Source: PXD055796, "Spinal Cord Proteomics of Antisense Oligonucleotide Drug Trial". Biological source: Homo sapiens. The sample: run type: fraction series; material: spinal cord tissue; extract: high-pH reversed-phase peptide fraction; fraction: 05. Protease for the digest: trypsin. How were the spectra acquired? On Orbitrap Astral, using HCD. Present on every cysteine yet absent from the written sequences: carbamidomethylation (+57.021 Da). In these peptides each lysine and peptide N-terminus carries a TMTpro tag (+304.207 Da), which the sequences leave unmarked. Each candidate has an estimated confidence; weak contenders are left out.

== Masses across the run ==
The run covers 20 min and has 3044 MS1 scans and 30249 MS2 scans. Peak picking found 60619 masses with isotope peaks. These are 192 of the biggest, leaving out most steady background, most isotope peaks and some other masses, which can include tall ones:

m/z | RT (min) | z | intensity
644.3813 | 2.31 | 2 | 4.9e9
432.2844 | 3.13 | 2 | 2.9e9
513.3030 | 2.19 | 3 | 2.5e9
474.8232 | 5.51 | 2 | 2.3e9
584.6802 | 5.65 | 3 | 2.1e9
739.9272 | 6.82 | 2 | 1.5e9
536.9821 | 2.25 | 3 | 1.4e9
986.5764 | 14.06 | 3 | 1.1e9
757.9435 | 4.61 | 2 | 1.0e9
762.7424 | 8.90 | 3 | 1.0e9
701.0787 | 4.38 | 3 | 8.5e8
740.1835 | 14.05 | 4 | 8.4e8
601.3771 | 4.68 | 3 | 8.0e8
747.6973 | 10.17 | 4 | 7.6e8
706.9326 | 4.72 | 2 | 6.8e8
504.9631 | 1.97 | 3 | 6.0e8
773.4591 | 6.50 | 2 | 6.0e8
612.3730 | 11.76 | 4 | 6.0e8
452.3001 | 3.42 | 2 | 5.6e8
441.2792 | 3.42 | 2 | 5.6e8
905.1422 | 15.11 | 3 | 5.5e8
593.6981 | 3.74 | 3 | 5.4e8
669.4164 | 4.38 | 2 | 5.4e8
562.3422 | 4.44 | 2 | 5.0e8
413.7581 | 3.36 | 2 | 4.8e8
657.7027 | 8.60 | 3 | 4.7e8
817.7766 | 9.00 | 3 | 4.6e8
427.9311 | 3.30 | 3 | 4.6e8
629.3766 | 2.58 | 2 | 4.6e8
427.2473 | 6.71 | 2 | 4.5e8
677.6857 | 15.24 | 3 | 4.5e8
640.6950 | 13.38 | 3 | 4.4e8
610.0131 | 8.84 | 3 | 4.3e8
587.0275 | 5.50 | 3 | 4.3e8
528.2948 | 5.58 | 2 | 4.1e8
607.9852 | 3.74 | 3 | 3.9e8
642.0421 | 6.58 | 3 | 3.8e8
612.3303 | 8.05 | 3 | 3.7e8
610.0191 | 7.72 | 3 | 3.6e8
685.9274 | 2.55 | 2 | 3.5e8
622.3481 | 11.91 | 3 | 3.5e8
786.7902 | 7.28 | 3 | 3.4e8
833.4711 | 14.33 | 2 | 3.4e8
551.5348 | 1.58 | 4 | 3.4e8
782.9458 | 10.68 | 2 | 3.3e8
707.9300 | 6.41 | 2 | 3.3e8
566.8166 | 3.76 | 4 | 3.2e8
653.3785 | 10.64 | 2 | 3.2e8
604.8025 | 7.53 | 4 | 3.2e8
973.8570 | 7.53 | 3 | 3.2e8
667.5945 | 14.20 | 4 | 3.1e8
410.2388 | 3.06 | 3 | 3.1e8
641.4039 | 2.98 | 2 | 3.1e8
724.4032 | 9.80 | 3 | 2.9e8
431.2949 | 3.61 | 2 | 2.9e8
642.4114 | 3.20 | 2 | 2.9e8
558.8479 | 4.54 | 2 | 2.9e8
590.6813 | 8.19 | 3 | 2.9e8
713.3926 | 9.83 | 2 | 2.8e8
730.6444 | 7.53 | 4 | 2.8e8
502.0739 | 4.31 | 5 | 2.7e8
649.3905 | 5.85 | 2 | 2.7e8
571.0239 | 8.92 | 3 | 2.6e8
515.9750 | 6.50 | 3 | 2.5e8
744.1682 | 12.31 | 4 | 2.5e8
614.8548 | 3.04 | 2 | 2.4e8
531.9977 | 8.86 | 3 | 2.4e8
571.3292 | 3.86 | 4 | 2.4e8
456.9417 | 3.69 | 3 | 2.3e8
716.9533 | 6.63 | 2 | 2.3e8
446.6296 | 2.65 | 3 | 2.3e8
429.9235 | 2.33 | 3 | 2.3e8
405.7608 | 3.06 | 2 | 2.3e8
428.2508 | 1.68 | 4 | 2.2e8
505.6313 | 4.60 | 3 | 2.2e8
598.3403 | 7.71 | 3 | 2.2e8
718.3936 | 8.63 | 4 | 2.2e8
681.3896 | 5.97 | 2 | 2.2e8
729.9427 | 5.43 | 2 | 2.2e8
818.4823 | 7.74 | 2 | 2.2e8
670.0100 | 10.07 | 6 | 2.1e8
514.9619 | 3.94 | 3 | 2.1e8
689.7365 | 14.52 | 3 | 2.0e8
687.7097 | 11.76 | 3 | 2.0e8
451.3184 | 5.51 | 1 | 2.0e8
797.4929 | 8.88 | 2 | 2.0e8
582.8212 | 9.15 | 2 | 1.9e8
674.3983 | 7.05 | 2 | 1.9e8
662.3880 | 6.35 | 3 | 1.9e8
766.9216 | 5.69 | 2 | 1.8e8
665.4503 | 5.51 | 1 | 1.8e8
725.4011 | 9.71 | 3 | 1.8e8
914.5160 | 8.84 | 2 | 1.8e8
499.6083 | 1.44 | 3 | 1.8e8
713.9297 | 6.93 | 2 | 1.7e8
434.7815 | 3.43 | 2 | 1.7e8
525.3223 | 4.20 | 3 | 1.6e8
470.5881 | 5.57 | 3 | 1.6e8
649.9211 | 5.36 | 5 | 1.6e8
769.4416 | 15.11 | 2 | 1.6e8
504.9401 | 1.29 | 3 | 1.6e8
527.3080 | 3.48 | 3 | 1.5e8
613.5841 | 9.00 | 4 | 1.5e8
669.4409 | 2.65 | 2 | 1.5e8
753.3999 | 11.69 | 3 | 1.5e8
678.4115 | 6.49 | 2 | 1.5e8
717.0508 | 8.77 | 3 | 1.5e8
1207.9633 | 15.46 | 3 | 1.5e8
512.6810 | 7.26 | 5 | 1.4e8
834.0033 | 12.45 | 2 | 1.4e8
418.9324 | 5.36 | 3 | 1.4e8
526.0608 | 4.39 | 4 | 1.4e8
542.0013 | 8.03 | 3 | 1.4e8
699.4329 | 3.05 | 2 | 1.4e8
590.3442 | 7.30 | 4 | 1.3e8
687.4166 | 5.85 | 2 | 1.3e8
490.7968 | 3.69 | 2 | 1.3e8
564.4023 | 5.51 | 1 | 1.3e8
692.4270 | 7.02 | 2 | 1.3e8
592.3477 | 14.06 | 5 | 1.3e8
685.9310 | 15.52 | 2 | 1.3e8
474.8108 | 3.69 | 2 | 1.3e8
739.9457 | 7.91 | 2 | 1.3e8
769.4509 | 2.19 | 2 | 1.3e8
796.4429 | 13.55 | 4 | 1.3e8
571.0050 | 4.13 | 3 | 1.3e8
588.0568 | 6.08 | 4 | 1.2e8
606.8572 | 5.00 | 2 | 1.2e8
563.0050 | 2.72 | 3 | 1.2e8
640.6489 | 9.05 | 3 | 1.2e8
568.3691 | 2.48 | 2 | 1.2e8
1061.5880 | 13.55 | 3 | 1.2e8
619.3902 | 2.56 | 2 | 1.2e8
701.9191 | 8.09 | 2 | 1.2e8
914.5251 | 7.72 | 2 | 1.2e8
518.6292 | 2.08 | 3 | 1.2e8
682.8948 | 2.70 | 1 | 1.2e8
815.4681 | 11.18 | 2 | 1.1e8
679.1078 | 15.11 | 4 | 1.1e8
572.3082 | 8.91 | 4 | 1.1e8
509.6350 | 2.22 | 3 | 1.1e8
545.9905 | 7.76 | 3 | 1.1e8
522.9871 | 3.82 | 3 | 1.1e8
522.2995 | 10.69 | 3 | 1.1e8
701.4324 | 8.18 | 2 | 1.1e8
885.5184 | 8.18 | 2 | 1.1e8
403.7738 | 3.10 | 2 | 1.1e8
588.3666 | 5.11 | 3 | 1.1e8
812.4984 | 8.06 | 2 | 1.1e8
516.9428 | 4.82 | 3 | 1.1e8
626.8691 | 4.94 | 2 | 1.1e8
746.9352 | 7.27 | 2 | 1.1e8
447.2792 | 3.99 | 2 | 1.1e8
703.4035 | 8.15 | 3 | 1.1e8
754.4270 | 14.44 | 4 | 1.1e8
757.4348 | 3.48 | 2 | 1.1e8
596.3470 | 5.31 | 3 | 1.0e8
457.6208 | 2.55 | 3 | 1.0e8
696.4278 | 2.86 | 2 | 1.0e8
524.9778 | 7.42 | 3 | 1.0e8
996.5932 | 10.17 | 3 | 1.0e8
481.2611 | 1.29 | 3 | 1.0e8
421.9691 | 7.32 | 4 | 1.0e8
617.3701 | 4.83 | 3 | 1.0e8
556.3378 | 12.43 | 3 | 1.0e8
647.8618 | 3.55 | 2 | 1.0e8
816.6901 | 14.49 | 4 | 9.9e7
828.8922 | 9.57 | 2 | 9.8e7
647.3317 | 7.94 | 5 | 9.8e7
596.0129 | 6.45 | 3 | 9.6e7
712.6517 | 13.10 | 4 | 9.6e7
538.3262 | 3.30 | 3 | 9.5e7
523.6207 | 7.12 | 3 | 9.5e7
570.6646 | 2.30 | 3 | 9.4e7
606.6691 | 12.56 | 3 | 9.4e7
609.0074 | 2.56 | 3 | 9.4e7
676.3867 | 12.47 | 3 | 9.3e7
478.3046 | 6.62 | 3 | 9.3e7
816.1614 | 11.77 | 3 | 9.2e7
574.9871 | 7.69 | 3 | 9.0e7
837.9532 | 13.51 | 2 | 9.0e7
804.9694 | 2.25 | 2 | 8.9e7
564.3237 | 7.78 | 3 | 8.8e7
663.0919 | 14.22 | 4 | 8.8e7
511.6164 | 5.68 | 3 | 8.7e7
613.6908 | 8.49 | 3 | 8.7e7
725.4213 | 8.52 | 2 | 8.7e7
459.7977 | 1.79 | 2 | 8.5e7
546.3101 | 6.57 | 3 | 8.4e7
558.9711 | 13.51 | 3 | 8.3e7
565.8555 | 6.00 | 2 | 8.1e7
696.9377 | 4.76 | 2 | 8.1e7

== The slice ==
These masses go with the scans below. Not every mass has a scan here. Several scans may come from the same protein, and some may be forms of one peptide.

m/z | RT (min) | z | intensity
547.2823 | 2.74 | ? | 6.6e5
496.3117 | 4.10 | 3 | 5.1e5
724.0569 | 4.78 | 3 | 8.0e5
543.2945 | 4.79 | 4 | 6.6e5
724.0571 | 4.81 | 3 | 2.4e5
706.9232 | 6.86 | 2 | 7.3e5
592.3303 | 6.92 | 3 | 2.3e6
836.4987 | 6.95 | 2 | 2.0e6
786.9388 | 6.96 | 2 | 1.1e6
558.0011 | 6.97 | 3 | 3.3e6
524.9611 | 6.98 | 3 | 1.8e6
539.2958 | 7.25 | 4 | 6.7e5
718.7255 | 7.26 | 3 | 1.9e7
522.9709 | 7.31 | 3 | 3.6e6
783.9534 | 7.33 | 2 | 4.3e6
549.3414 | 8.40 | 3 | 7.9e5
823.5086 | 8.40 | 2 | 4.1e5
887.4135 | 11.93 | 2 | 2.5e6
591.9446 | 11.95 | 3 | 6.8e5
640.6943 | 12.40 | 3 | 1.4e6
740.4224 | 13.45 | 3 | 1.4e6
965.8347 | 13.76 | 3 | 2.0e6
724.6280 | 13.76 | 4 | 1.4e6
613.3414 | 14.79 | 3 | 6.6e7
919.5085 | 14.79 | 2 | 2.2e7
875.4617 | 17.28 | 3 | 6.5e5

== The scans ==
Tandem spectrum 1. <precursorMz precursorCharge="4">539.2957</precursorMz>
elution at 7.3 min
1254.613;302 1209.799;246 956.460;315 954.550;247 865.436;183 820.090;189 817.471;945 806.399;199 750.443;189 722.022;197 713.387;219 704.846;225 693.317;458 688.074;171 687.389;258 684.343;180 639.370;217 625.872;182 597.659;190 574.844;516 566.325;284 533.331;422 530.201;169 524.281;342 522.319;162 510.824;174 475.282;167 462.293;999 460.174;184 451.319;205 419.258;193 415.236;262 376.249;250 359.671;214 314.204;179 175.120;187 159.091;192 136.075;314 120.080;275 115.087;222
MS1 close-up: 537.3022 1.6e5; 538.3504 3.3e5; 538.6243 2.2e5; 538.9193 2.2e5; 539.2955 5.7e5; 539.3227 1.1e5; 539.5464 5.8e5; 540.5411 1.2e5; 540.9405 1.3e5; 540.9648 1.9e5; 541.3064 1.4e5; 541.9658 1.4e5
Labelled peaks:
175.120	y(1)
462.293	b(3)²⁺
510.824	b(4)²⁺
574.844	b(5)²⁺
639.370	b(6)²⁺
693.317	y(5)
806.399	y(6)
Assignment: KADPQEAINCLMR
Probability correct: 0.99
Could also be: nothing close
Source protein: Alpha-soluble NSF attachment protein (NAPA, P54920)

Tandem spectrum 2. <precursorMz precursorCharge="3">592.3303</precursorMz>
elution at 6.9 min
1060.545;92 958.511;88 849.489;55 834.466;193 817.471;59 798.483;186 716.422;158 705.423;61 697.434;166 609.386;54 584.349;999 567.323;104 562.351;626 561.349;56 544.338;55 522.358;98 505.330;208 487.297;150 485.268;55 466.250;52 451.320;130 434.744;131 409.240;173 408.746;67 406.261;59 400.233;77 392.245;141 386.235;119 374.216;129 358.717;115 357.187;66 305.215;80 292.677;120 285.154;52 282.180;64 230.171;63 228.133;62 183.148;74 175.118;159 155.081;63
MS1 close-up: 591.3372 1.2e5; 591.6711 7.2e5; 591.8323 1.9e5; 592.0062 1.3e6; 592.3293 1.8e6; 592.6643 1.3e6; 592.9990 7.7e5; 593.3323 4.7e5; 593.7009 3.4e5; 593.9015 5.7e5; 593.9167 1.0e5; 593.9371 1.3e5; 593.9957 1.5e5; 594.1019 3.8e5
Labelled peaks:
155.081	GP internal
175.118	y(1)
282.180	PLA internal
292.677	y(5)²⁺
305.215	intact tag
357.187	y(3)-NH3
374.216	y(3)
392.245	b(1)
487.297	y(4)
505.330	b(2)
544.338	b(3)-H2O
562.351	b(3)
567.323	y(5)-NH3
584.349	y(5)
697.434	y(6)
716.422	b(5)
798.483	y(7)
817.471	b(6)
958.511	y(8)
1060.545	b(8)-H2O
Assignment: SLGPGTCTLPLAQR
Probability correct: 0.99
Could also be: nothing close
Source protein: Latent-transforming growth factor beta-binding protein 2 (LTBP2, Q14767)

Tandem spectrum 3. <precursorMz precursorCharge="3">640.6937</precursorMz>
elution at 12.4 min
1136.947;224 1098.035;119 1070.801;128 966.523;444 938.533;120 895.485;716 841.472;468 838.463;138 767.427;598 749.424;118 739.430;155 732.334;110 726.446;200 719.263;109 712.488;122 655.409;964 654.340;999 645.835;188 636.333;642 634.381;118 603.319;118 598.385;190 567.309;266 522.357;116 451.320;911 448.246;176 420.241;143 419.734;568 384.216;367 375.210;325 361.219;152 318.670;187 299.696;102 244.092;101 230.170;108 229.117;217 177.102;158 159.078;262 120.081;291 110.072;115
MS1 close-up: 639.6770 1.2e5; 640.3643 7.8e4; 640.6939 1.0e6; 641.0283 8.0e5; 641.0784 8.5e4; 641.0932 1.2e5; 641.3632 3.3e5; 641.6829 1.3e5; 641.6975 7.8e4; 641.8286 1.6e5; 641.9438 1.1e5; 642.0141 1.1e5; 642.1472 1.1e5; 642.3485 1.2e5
Labelled peaks: none made
Assignment: unknown

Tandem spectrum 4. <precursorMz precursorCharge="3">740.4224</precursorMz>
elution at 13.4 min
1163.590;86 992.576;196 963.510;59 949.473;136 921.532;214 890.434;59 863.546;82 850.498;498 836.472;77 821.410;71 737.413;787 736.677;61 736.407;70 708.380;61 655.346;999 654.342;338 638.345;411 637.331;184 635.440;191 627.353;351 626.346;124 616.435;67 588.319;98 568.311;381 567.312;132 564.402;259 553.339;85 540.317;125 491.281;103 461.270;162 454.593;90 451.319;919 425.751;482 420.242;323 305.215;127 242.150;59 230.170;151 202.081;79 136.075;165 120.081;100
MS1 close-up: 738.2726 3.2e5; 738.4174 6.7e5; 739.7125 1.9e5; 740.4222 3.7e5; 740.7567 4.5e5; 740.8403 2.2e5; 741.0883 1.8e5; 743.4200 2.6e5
Labelled peaks:
120.081	immonium F
136.075	immonium Y
202.081	NS internal
305.215	intact tag
451.319	y(1)
491.281	b(2)
564.402	y(2)
635.440	y(3)
638.345	b(3)
737.413	b(4)
850.498	b(5)
863.546	y(5)
921.532	b(6)
992.576	b(7)
Assignment: ADFVLAANSYDLAIK
Probability correct: 0.98
Could also be: nothing close
Source protein: Peptidyl-prolyl cis-trans isomerase FKBP8 (FKBP8, Q14318)

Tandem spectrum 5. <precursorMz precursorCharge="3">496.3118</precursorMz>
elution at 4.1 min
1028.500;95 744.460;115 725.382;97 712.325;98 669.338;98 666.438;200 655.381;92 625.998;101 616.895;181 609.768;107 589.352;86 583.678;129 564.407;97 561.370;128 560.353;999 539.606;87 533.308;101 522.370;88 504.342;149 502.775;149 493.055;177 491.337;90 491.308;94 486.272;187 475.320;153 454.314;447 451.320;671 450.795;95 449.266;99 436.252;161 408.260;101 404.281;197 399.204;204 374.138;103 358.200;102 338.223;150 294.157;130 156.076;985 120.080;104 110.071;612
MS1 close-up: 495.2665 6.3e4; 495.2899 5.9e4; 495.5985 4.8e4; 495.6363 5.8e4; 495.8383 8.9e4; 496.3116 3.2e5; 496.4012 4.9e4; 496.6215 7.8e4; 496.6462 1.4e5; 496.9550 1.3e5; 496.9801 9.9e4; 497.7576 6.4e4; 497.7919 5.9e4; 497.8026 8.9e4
Labelled peaks:
110.071	immonium H
156.076	y(1)
404.281	b(1)
454.314	b(3)²⁺
475.320	b(2)
504.342	AK internal
560.353	b(5)²⁺
616.895	b(6)²⁺
Assignment: VAKPDLVH
Probability correct: 0.99
Could also be: nothing close
Source protein: Microtubule-associated protein 2 (MAP2, P11137)

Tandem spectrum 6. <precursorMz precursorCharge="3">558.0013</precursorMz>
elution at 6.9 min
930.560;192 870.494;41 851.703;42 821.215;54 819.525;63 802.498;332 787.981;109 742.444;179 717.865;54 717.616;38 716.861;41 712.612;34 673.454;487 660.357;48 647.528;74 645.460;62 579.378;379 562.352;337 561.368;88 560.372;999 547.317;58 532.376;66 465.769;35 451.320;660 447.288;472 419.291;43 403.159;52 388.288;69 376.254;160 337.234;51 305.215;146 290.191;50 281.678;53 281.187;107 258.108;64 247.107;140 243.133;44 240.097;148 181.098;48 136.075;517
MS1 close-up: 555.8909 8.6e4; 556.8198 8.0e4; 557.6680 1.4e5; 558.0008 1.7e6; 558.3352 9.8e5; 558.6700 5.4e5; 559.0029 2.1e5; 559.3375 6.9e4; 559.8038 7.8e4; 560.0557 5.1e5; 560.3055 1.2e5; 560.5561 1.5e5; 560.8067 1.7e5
Labelled peaks:
136.075	immonium Y
240.097	EQ-H2O internal
243.133	LE internal
258.108	EQ internal
281.678	y(2)-NH3²⁺
290.191	y(2)²⁺
305.215	intact tag
376.254	b(1)
419.291	a(2)
447.288	b(2)
451.320	y(1)
532.376	a(3)
560.372	b(3)
561.368	y(2)-H2O
562.352	y(2)-NH3
579.378	y(2)
645.460	a(4)
673.454	b(4)
742.444	y(3)
802.498	b(5)
870.494	y(4)
930.560	b(6)
Assignment: AALLEQYQK
Probability correct: 0.99
Could also be: nothing close
Source protein: Alpha-soluble NSF attachment protein (NAPA, P54920)

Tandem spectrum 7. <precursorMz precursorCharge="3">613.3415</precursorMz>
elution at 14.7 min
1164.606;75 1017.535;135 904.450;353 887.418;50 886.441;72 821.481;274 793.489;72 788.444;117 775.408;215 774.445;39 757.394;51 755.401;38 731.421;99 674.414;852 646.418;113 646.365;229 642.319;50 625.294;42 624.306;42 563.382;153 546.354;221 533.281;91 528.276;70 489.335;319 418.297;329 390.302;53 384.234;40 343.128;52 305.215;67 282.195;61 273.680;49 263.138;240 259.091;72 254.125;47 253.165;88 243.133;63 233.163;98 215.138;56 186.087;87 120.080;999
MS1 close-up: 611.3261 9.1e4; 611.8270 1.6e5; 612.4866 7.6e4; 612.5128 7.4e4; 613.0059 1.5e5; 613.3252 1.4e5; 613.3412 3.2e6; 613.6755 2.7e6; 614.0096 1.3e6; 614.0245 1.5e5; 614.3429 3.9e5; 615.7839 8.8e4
Labelled peaks:
120.080	immonium F
186.087	GQ internal
215.138	LE-CO internal
243.133	LE internal
259.091	EE internal
263.138	y(2)
305.215	intact tag
384.234	LRN internal
390.302	a(1)
418.297	b(1)
489.335	b(2)
528.276	EELR internal
533.281	y(4)
546.354	b(3)
646.365	y(5)
646.418	a(4)
674.414	b(4)
731.421	b(10)²⁺
757.394	y(6)-H2O
775.408	y(6)
788.444	b(11)²⁺
793.489	a(5)
821.481	b(5)
886.441	y(7)-H2O
887.418	y(7)-NH3
904.450	y(7)
1017.535	y(8)
1164.606	y(9)
Assignment: LAGQFLEELRNPF
Probability correct: 0.99
Could also be: nothing close
Source protein: Myelin-oligodendrocyte glycoprotein (MOG, Q16653)

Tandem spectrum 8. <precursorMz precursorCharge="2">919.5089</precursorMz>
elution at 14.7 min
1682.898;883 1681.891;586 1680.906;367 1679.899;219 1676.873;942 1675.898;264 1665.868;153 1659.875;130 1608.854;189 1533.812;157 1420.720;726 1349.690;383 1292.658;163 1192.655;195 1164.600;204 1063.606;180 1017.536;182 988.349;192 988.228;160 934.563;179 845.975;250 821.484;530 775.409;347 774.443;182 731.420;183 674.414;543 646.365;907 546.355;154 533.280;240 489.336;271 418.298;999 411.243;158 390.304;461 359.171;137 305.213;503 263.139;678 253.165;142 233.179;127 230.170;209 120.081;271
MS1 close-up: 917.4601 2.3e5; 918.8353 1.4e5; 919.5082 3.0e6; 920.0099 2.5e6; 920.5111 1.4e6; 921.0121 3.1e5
Same neutral mass as scan 7, at another charge and at about the same time. Shared peaks include scan 7's b(5), b(10)²⁺, y(2), y(4), y(5), y(6), y(8) and y(9).
Labelled peaks:
120.081	immonium F
263.139	y(2)
305.213	intact tag
359.171	y(3)-H2O
390.304	a(1)
418.298	b(1)
489.336	b(2)
533.280	y(4)
546.355	b(3)
646.365	y(5)
674.414	b(4)
731.420	b(10)²⁺
775.409	y(6)
821.484	b(5)
934.563	b(6)
1017.536	y(8)
1063.606	b(7)
1164.600	y(9)
1192.655	b(8)
1292.658	y(10)
1349.690	y(11)
1420.720	y(12)
Assignment: LAGQFLEELRNPF
Probability correct: 0.99
Could also be: nothing close
Source protein: Myelin-oligodendrocyte glycoprotein (MOG, Q16653)

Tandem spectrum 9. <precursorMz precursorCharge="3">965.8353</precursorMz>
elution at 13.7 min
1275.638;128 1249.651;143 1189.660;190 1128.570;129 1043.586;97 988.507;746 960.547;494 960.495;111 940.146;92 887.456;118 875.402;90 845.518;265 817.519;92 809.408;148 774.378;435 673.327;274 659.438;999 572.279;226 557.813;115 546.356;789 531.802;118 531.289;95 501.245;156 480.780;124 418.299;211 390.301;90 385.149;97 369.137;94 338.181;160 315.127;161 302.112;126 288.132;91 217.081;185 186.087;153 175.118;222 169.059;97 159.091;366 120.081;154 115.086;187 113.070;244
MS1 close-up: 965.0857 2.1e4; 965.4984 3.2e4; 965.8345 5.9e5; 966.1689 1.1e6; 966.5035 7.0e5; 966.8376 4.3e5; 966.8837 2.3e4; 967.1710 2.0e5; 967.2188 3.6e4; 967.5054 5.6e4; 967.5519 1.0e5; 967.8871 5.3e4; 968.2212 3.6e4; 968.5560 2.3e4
Labelled peaks:
120.081	immonium F
159.091	immonium W
175.118	y(1)
186.087	GQ internal
217.081	DT internal
302.112	WD internal
315.127	GQE internal
338.181	y(2)
390.301	a(1)
418.299	b(1)
501.245	y(3)
546.356	b(2)
659.438	b(3)
817.519	a(4)
845.518	b(4)
960.547	b(5)
1043.586	b(6)-H2O
1128.570	y(9)-H2O
1189.660	b(8)
1275.638	y(10)-H2O
Assignment: LQIWDTAGQERFRTITSSYYR
Probability correct: 0.90
Could also be: nothing close
Source protein: Ras-related protein Rab-1A (RAB1A, P62820) (or a close relative)

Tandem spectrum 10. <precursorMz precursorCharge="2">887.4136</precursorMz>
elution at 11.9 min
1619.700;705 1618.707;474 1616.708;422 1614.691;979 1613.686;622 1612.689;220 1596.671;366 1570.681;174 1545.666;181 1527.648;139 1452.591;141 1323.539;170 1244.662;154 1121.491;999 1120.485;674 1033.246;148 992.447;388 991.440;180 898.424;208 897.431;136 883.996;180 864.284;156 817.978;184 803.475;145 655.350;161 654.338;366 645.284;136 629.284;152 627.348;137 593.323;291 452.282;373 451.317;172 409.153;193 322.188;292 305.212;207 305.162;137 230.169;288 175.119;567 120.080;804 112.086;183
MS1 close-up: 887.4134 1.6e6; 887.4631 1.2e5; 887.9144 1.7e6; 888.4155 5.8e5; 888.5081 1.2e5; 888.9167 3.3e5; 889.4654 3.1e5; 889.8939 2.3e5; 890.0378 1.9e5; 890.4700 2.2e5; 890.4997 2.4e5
Labelled peaks:
112.086	immonium R-NH3
120.080	immonium F
175.119	y(1)
305.162	y(2)-NH3
305.212	intact tag
322.188	y(2)
409.153	FTC internal
452.282	b(1)
629.284	y(4)
654.338	b(3)
897.431	b(6)
991.440	y(8)
1120.485	y(9)
Assignment: FSDEGGFTCFFR
Probability correct: 0.99
Could also be: nothing close
Source protein: Myelin-oligodendrocyte glycoprotein (MOG, Q16653)

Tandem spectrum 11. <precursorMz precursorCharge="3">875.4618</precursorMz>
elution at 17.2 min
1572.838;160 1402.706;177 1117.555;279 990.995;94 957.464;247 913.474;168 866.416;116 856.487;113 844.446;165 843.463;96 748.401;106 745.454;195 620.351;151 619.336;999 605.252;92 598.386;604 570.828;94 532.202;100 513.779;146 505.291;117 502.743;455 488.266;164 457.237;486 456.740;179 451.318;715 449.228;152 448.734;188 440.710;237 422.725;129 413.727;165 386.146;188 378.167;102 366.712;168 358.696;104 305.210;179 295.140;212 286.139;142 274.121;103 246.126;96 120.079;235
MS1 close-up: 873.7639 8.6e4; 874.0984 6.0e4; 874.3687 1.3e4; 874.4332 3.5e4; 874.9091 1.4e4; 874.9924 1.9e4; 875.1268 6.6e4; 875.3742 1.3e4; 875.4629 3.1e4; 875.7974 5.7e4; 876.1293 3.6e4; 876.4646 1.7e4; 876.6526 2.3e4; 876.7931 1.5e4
Labelled peaks:
120.079	immonium F
246.126	CL-CO internal
274.121	CL internal
286.139	LGD internal
378.167	TEF internal
386.146	PQC internal
451.318	y(1)
505.291	b(2)
598.386	y(2)
619.336	b(3)
745.454	y(3)
844.446	b(5)
856.487	y(4)-H2O
1117.555	b(7)
Assignment: AENPQCLLGDFVTEFFK via the M+1 peak
Probability correct: 0.99
Could also be: nothing close
Source protein: Rab3 GTPase-activating protein catalytic subunit (RAB3GAP1, Q15042)

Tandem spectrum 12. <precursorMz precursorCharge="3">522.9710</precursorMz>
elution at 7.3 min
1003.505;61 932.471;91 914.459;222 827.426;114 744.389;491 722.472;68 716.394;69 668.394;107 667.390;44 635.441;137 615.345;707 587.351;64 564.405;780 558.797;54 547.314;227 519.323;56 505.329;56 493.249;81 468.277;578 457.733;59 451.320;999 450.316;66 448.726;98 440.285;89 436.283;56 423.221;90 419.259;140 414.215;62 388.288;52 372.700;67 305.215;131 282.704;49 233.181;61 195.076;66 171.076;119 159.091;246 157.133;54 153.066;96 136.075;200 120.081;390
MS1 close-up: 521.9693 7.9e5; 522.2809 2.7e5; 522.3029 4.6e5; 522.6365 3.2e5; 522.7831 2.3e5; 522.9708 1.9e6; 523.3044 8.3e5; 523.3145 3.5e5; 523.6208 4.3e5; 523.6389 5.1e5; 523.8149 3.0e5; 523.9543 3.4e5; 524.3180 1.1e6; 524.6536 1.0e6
Labelled peaks:
120.081	immonium F
136.075	immonium Y
282.704	y(2)²⁺
305.215	intact tag
440.285	a(1)
451.320	y(1)
468.277	b(1)
564.405	y(2)
587.351	a(2)
615.345	b(2)
635.441	y(3)
716.394	a(3)
722.472	y(4)
744.389	b(3)
827.426	b(4)-H2O
914.459	b(5)-H2O
932.471	b(5)
1003.505	b(6)
Assignment: YFETSALK
Probability correct: 0.99
Could also be: nothing close
Source protein: Microtubule-associated protein 2 (MAP2, P11137)

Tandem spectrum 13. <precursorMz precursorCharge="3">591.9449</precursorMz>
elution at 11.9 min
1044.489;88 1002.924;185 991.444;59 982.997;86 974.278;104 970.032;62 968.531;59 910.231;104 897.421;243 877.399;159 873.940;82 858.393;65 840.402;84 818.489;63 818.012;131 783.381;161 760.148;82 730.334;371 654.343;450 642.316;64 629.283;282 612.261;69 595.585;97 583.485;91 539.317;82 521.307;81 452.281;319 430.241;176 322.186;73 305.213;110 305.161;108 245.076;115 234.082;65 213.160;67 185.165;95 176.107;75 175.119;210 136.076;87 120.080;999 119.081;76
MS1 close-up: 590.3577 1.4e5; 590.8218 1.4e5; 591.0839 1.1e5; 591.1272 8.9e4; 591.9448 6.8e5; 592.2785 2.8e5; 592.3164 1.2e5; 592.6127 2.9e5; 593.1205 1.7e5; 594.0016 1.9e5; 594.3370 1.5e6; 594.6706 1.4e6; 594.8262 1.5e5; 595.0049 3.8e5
The same neutral mass as scan 10, in a different charge state and at about the same time. Recurring here: that scan's b(1), b(3), b(6), y(1), y(2), y(4) and y(8).
Labelled peaks:
120.080	immonium F
175.119	y(1)
245.076	DE internal
305.161	y(2)-NH3
305.213	intact tag
322.186	y(2)
452.281	b(1)
521.307	b(2)-H2O
539.317	b(2)
612.261	y(4)-NH3
629.283	y(4)
654.343	b(3)
730.334	y(5)
783.381	b(4)
840.402	b(5)
877.399	y(6)
897.421	b(6)
991.444	y(8)
1044.489	b(7)
Assignment: FSDEGGFTCFFR
Probability correct: 0.99
Could also be: nothing close
Source protein: Myelin-oligodendrocyte glycoprotein (MOG, Q16653)

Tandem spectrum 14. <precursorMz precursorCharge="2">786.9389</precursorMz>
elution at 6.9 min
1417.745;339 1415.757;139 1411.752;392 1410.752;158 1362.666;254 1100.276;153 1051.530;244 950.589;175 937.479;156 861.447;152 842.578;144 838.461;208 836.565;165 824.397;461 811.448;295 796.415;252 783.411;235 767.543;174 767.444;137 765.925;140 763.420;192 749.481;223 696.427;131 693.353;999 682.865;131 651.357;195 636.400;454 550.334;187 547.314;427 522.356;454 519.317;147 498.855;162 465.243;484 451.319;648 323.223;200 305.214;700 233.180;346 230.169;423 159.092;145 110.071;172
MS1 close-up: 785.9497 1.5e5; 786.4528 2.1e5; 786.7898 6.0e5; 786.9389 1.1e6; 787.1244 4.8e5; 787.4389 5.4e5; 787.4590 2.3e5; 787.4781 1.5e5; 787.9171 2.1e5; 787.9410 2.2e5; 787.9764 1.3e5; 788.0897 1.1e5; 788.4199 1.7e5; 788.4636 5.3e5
Labelled peaks:
305.214	intact tag
451.319	y(1)
465.243	b(1)
522.356	y(2)
550.334	a(2)
636.400	y(3)
693.353	b(3)
749.481	y(4)
824.397	b(4)
937.479	b(5)
1051.530	b(6)
Assignment: CIDMLNAK
Probability correct: 0.99
Could also be: nothing close
Source protein: Alpha-soluble NSF attachment protein (NAPA, P54920)

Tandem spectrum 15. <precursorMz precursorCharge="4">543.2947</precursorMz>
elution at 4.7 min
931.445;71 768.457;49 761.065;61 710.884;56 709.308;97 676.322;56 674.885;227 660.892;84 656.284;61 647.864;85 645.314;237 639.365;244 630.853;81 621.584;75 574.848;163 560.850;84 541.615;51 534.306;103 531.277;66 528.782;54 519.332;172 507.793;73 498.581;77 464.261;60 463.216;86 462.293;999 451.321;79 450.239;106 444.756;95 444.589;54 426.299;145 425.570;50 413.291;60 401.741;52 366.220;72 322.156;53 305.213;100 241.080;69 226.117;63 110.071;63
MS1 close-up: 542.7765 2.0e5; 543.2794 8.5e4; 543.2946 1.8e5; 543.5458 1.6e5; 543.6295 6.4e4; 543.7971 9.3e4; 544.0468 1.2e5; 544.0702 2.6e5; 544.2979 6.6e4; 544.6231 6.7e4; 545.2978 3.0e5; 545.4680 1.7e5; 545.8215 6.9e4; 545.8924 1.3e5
Against scan 1, the neutral mass is about 16.00 Da heavier. Recurring here: that scan's b(3)²⁺, b(5)²⁺ and b(6)²⁺. Moved by the same mass: that scan's y(5) to 709.308.
Labelled peaks:
226.117	PQ internal
305.213	intact tag
322.156	y(2)
462.293	b(3)²⁺
574.848	b(5)²⁺
630.853	b(6)-NH3²⁺
639.365	b(6)²⁺
645.314	y(5)-CH4SO
674.885	b(7)²⁺
709.308	y(5)
Assignment: KADPQEAINCLM(+15.99)R
Probability correct: 0.98
Could also be: nothing close
Source protein: Alpha-soluble NSF attachment protein (NAPA, P54920)

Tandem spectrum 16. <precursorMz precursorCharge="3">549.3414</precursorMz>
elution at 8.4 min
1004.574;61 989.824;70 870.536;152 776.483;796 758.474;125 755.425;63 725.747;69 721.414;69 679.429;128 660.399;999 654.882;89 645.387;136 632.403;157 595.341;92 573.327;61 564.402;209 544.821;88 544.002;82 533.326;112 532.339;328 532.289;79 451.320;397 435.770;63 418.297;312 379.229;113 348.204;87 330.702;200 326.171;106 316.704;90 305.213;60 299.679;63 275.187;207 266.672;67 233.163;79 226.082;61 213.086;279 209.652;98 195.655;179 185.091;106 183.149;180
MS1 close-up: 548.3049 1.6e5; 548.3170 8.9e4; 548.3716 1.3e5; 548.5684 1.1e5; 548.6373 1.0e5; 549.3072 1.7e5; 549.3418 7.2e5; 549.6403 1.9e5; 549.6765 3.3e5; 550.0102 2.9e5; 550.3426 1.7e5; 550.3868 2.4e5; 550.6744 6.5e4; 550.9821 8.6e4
Labelled peaks:
185.091	PD-CO internal
213.086	PD internal
305.213	intact tag
326.171	LPD internal
418.297	b(1)
451.320	y(1)
532.339	b(2)
564.402	y(2)
632.403	a(3)
660.399	b(3)
679.429	y(3)
758.474	y(4)-H2O
776.483	y(4)
870.536	b(5)
Assignment: INQPLPDLK
Probability correct: 0.99
Could also be: nothing close
Source protein: Microtubule-associated protein 2 (MAP2, P11137)

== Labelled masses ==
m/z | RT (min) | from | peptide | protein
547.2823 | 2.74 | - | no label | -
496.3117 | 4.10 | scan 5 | VAKPDLVH | MAP2
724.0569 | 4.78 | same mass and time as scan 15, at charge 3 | KADPQEAINCLM(+15.99)R | NAPA
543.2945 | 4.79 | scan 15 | KADPQEAINCLM(+15.99)R | NAPA
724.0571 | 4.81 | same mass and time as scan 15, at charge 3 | KADPQEAINCLM(+15.99)R | NAPA
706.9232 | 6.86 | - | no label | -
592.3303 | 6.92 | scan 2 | SLGPGTCTLPLAQR | LTBP2
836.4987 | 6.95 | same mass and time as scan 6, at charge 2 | AALLEQYQK | NAPA
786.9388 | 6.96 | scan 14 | CIDMLNAK | NAPA
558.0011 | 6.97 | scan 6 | AALLEQYQK | NAPA
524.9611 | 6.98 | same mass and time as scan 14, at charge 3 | CIDMLNAK | NAPA
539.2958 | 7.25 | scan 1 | KADPQEAINCLMR | NAPA
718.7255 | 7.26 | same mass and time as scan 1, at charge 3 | KADPQEAINCLMR | NAPA
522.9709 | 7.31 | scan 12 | YFETSALK | MAP2
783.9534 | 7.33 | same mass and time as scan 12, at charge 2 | YFETSALK | MAP2
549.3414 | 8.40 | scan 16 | INQPLPDLK | MAP2
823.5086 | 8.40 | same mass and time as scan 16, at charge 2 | INQPLPDLK | MAP2
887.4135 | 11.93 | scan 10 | FSDEGGFTCFFR | MOG
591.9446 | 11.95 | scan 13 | FSDEGGFTCFFR | MOG
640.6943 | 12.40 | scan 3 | no label | -
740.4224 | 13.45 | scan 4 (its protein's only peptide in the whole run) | ADFVLAANSYDLAIK | FKBP8 (rests on one peptide)
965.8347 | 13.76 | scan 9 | LQIWDTAGQERFRTITSSYYR | RAB1A (or a close relative)
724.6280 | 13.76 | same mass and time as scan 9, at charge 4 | LQIWDTAGQERFRTITSSYYR | RAB1A (or a close relative)
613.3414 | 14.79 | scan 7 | LAGQFLEELRNPF | MOG
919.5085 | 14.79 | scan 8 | LAGQFLEELRNPF | MOG
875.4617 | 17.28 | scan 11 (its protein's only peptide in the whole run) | AENPQCLLGDFVTEFFK via the M+1 peak | RAB3GAP1 (rests on one peptide)

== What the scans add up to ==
- Scans 1, 6, 14 and 15: 3 peptides of Alpha-soluble NSF attachment protein (NAPA, P54920). These scans cover residues 94-106, 172-180 and 215-222 of its 295 residues.
- Scans 5, 12 and 16: 3 peptides of Microtubule-associated protein 2 (MAP2, P11137). These scans cover residues 572-579, 1114-1121 and 1663-1671 of its 1827 residues.
- Scans 7, 8, 10 and 13: 2 peptides of Myelin-oligodendrocyte glycoprotein (MOG, Q16653). These scans cover residues 119-130 and 235-247 of its 247 residues.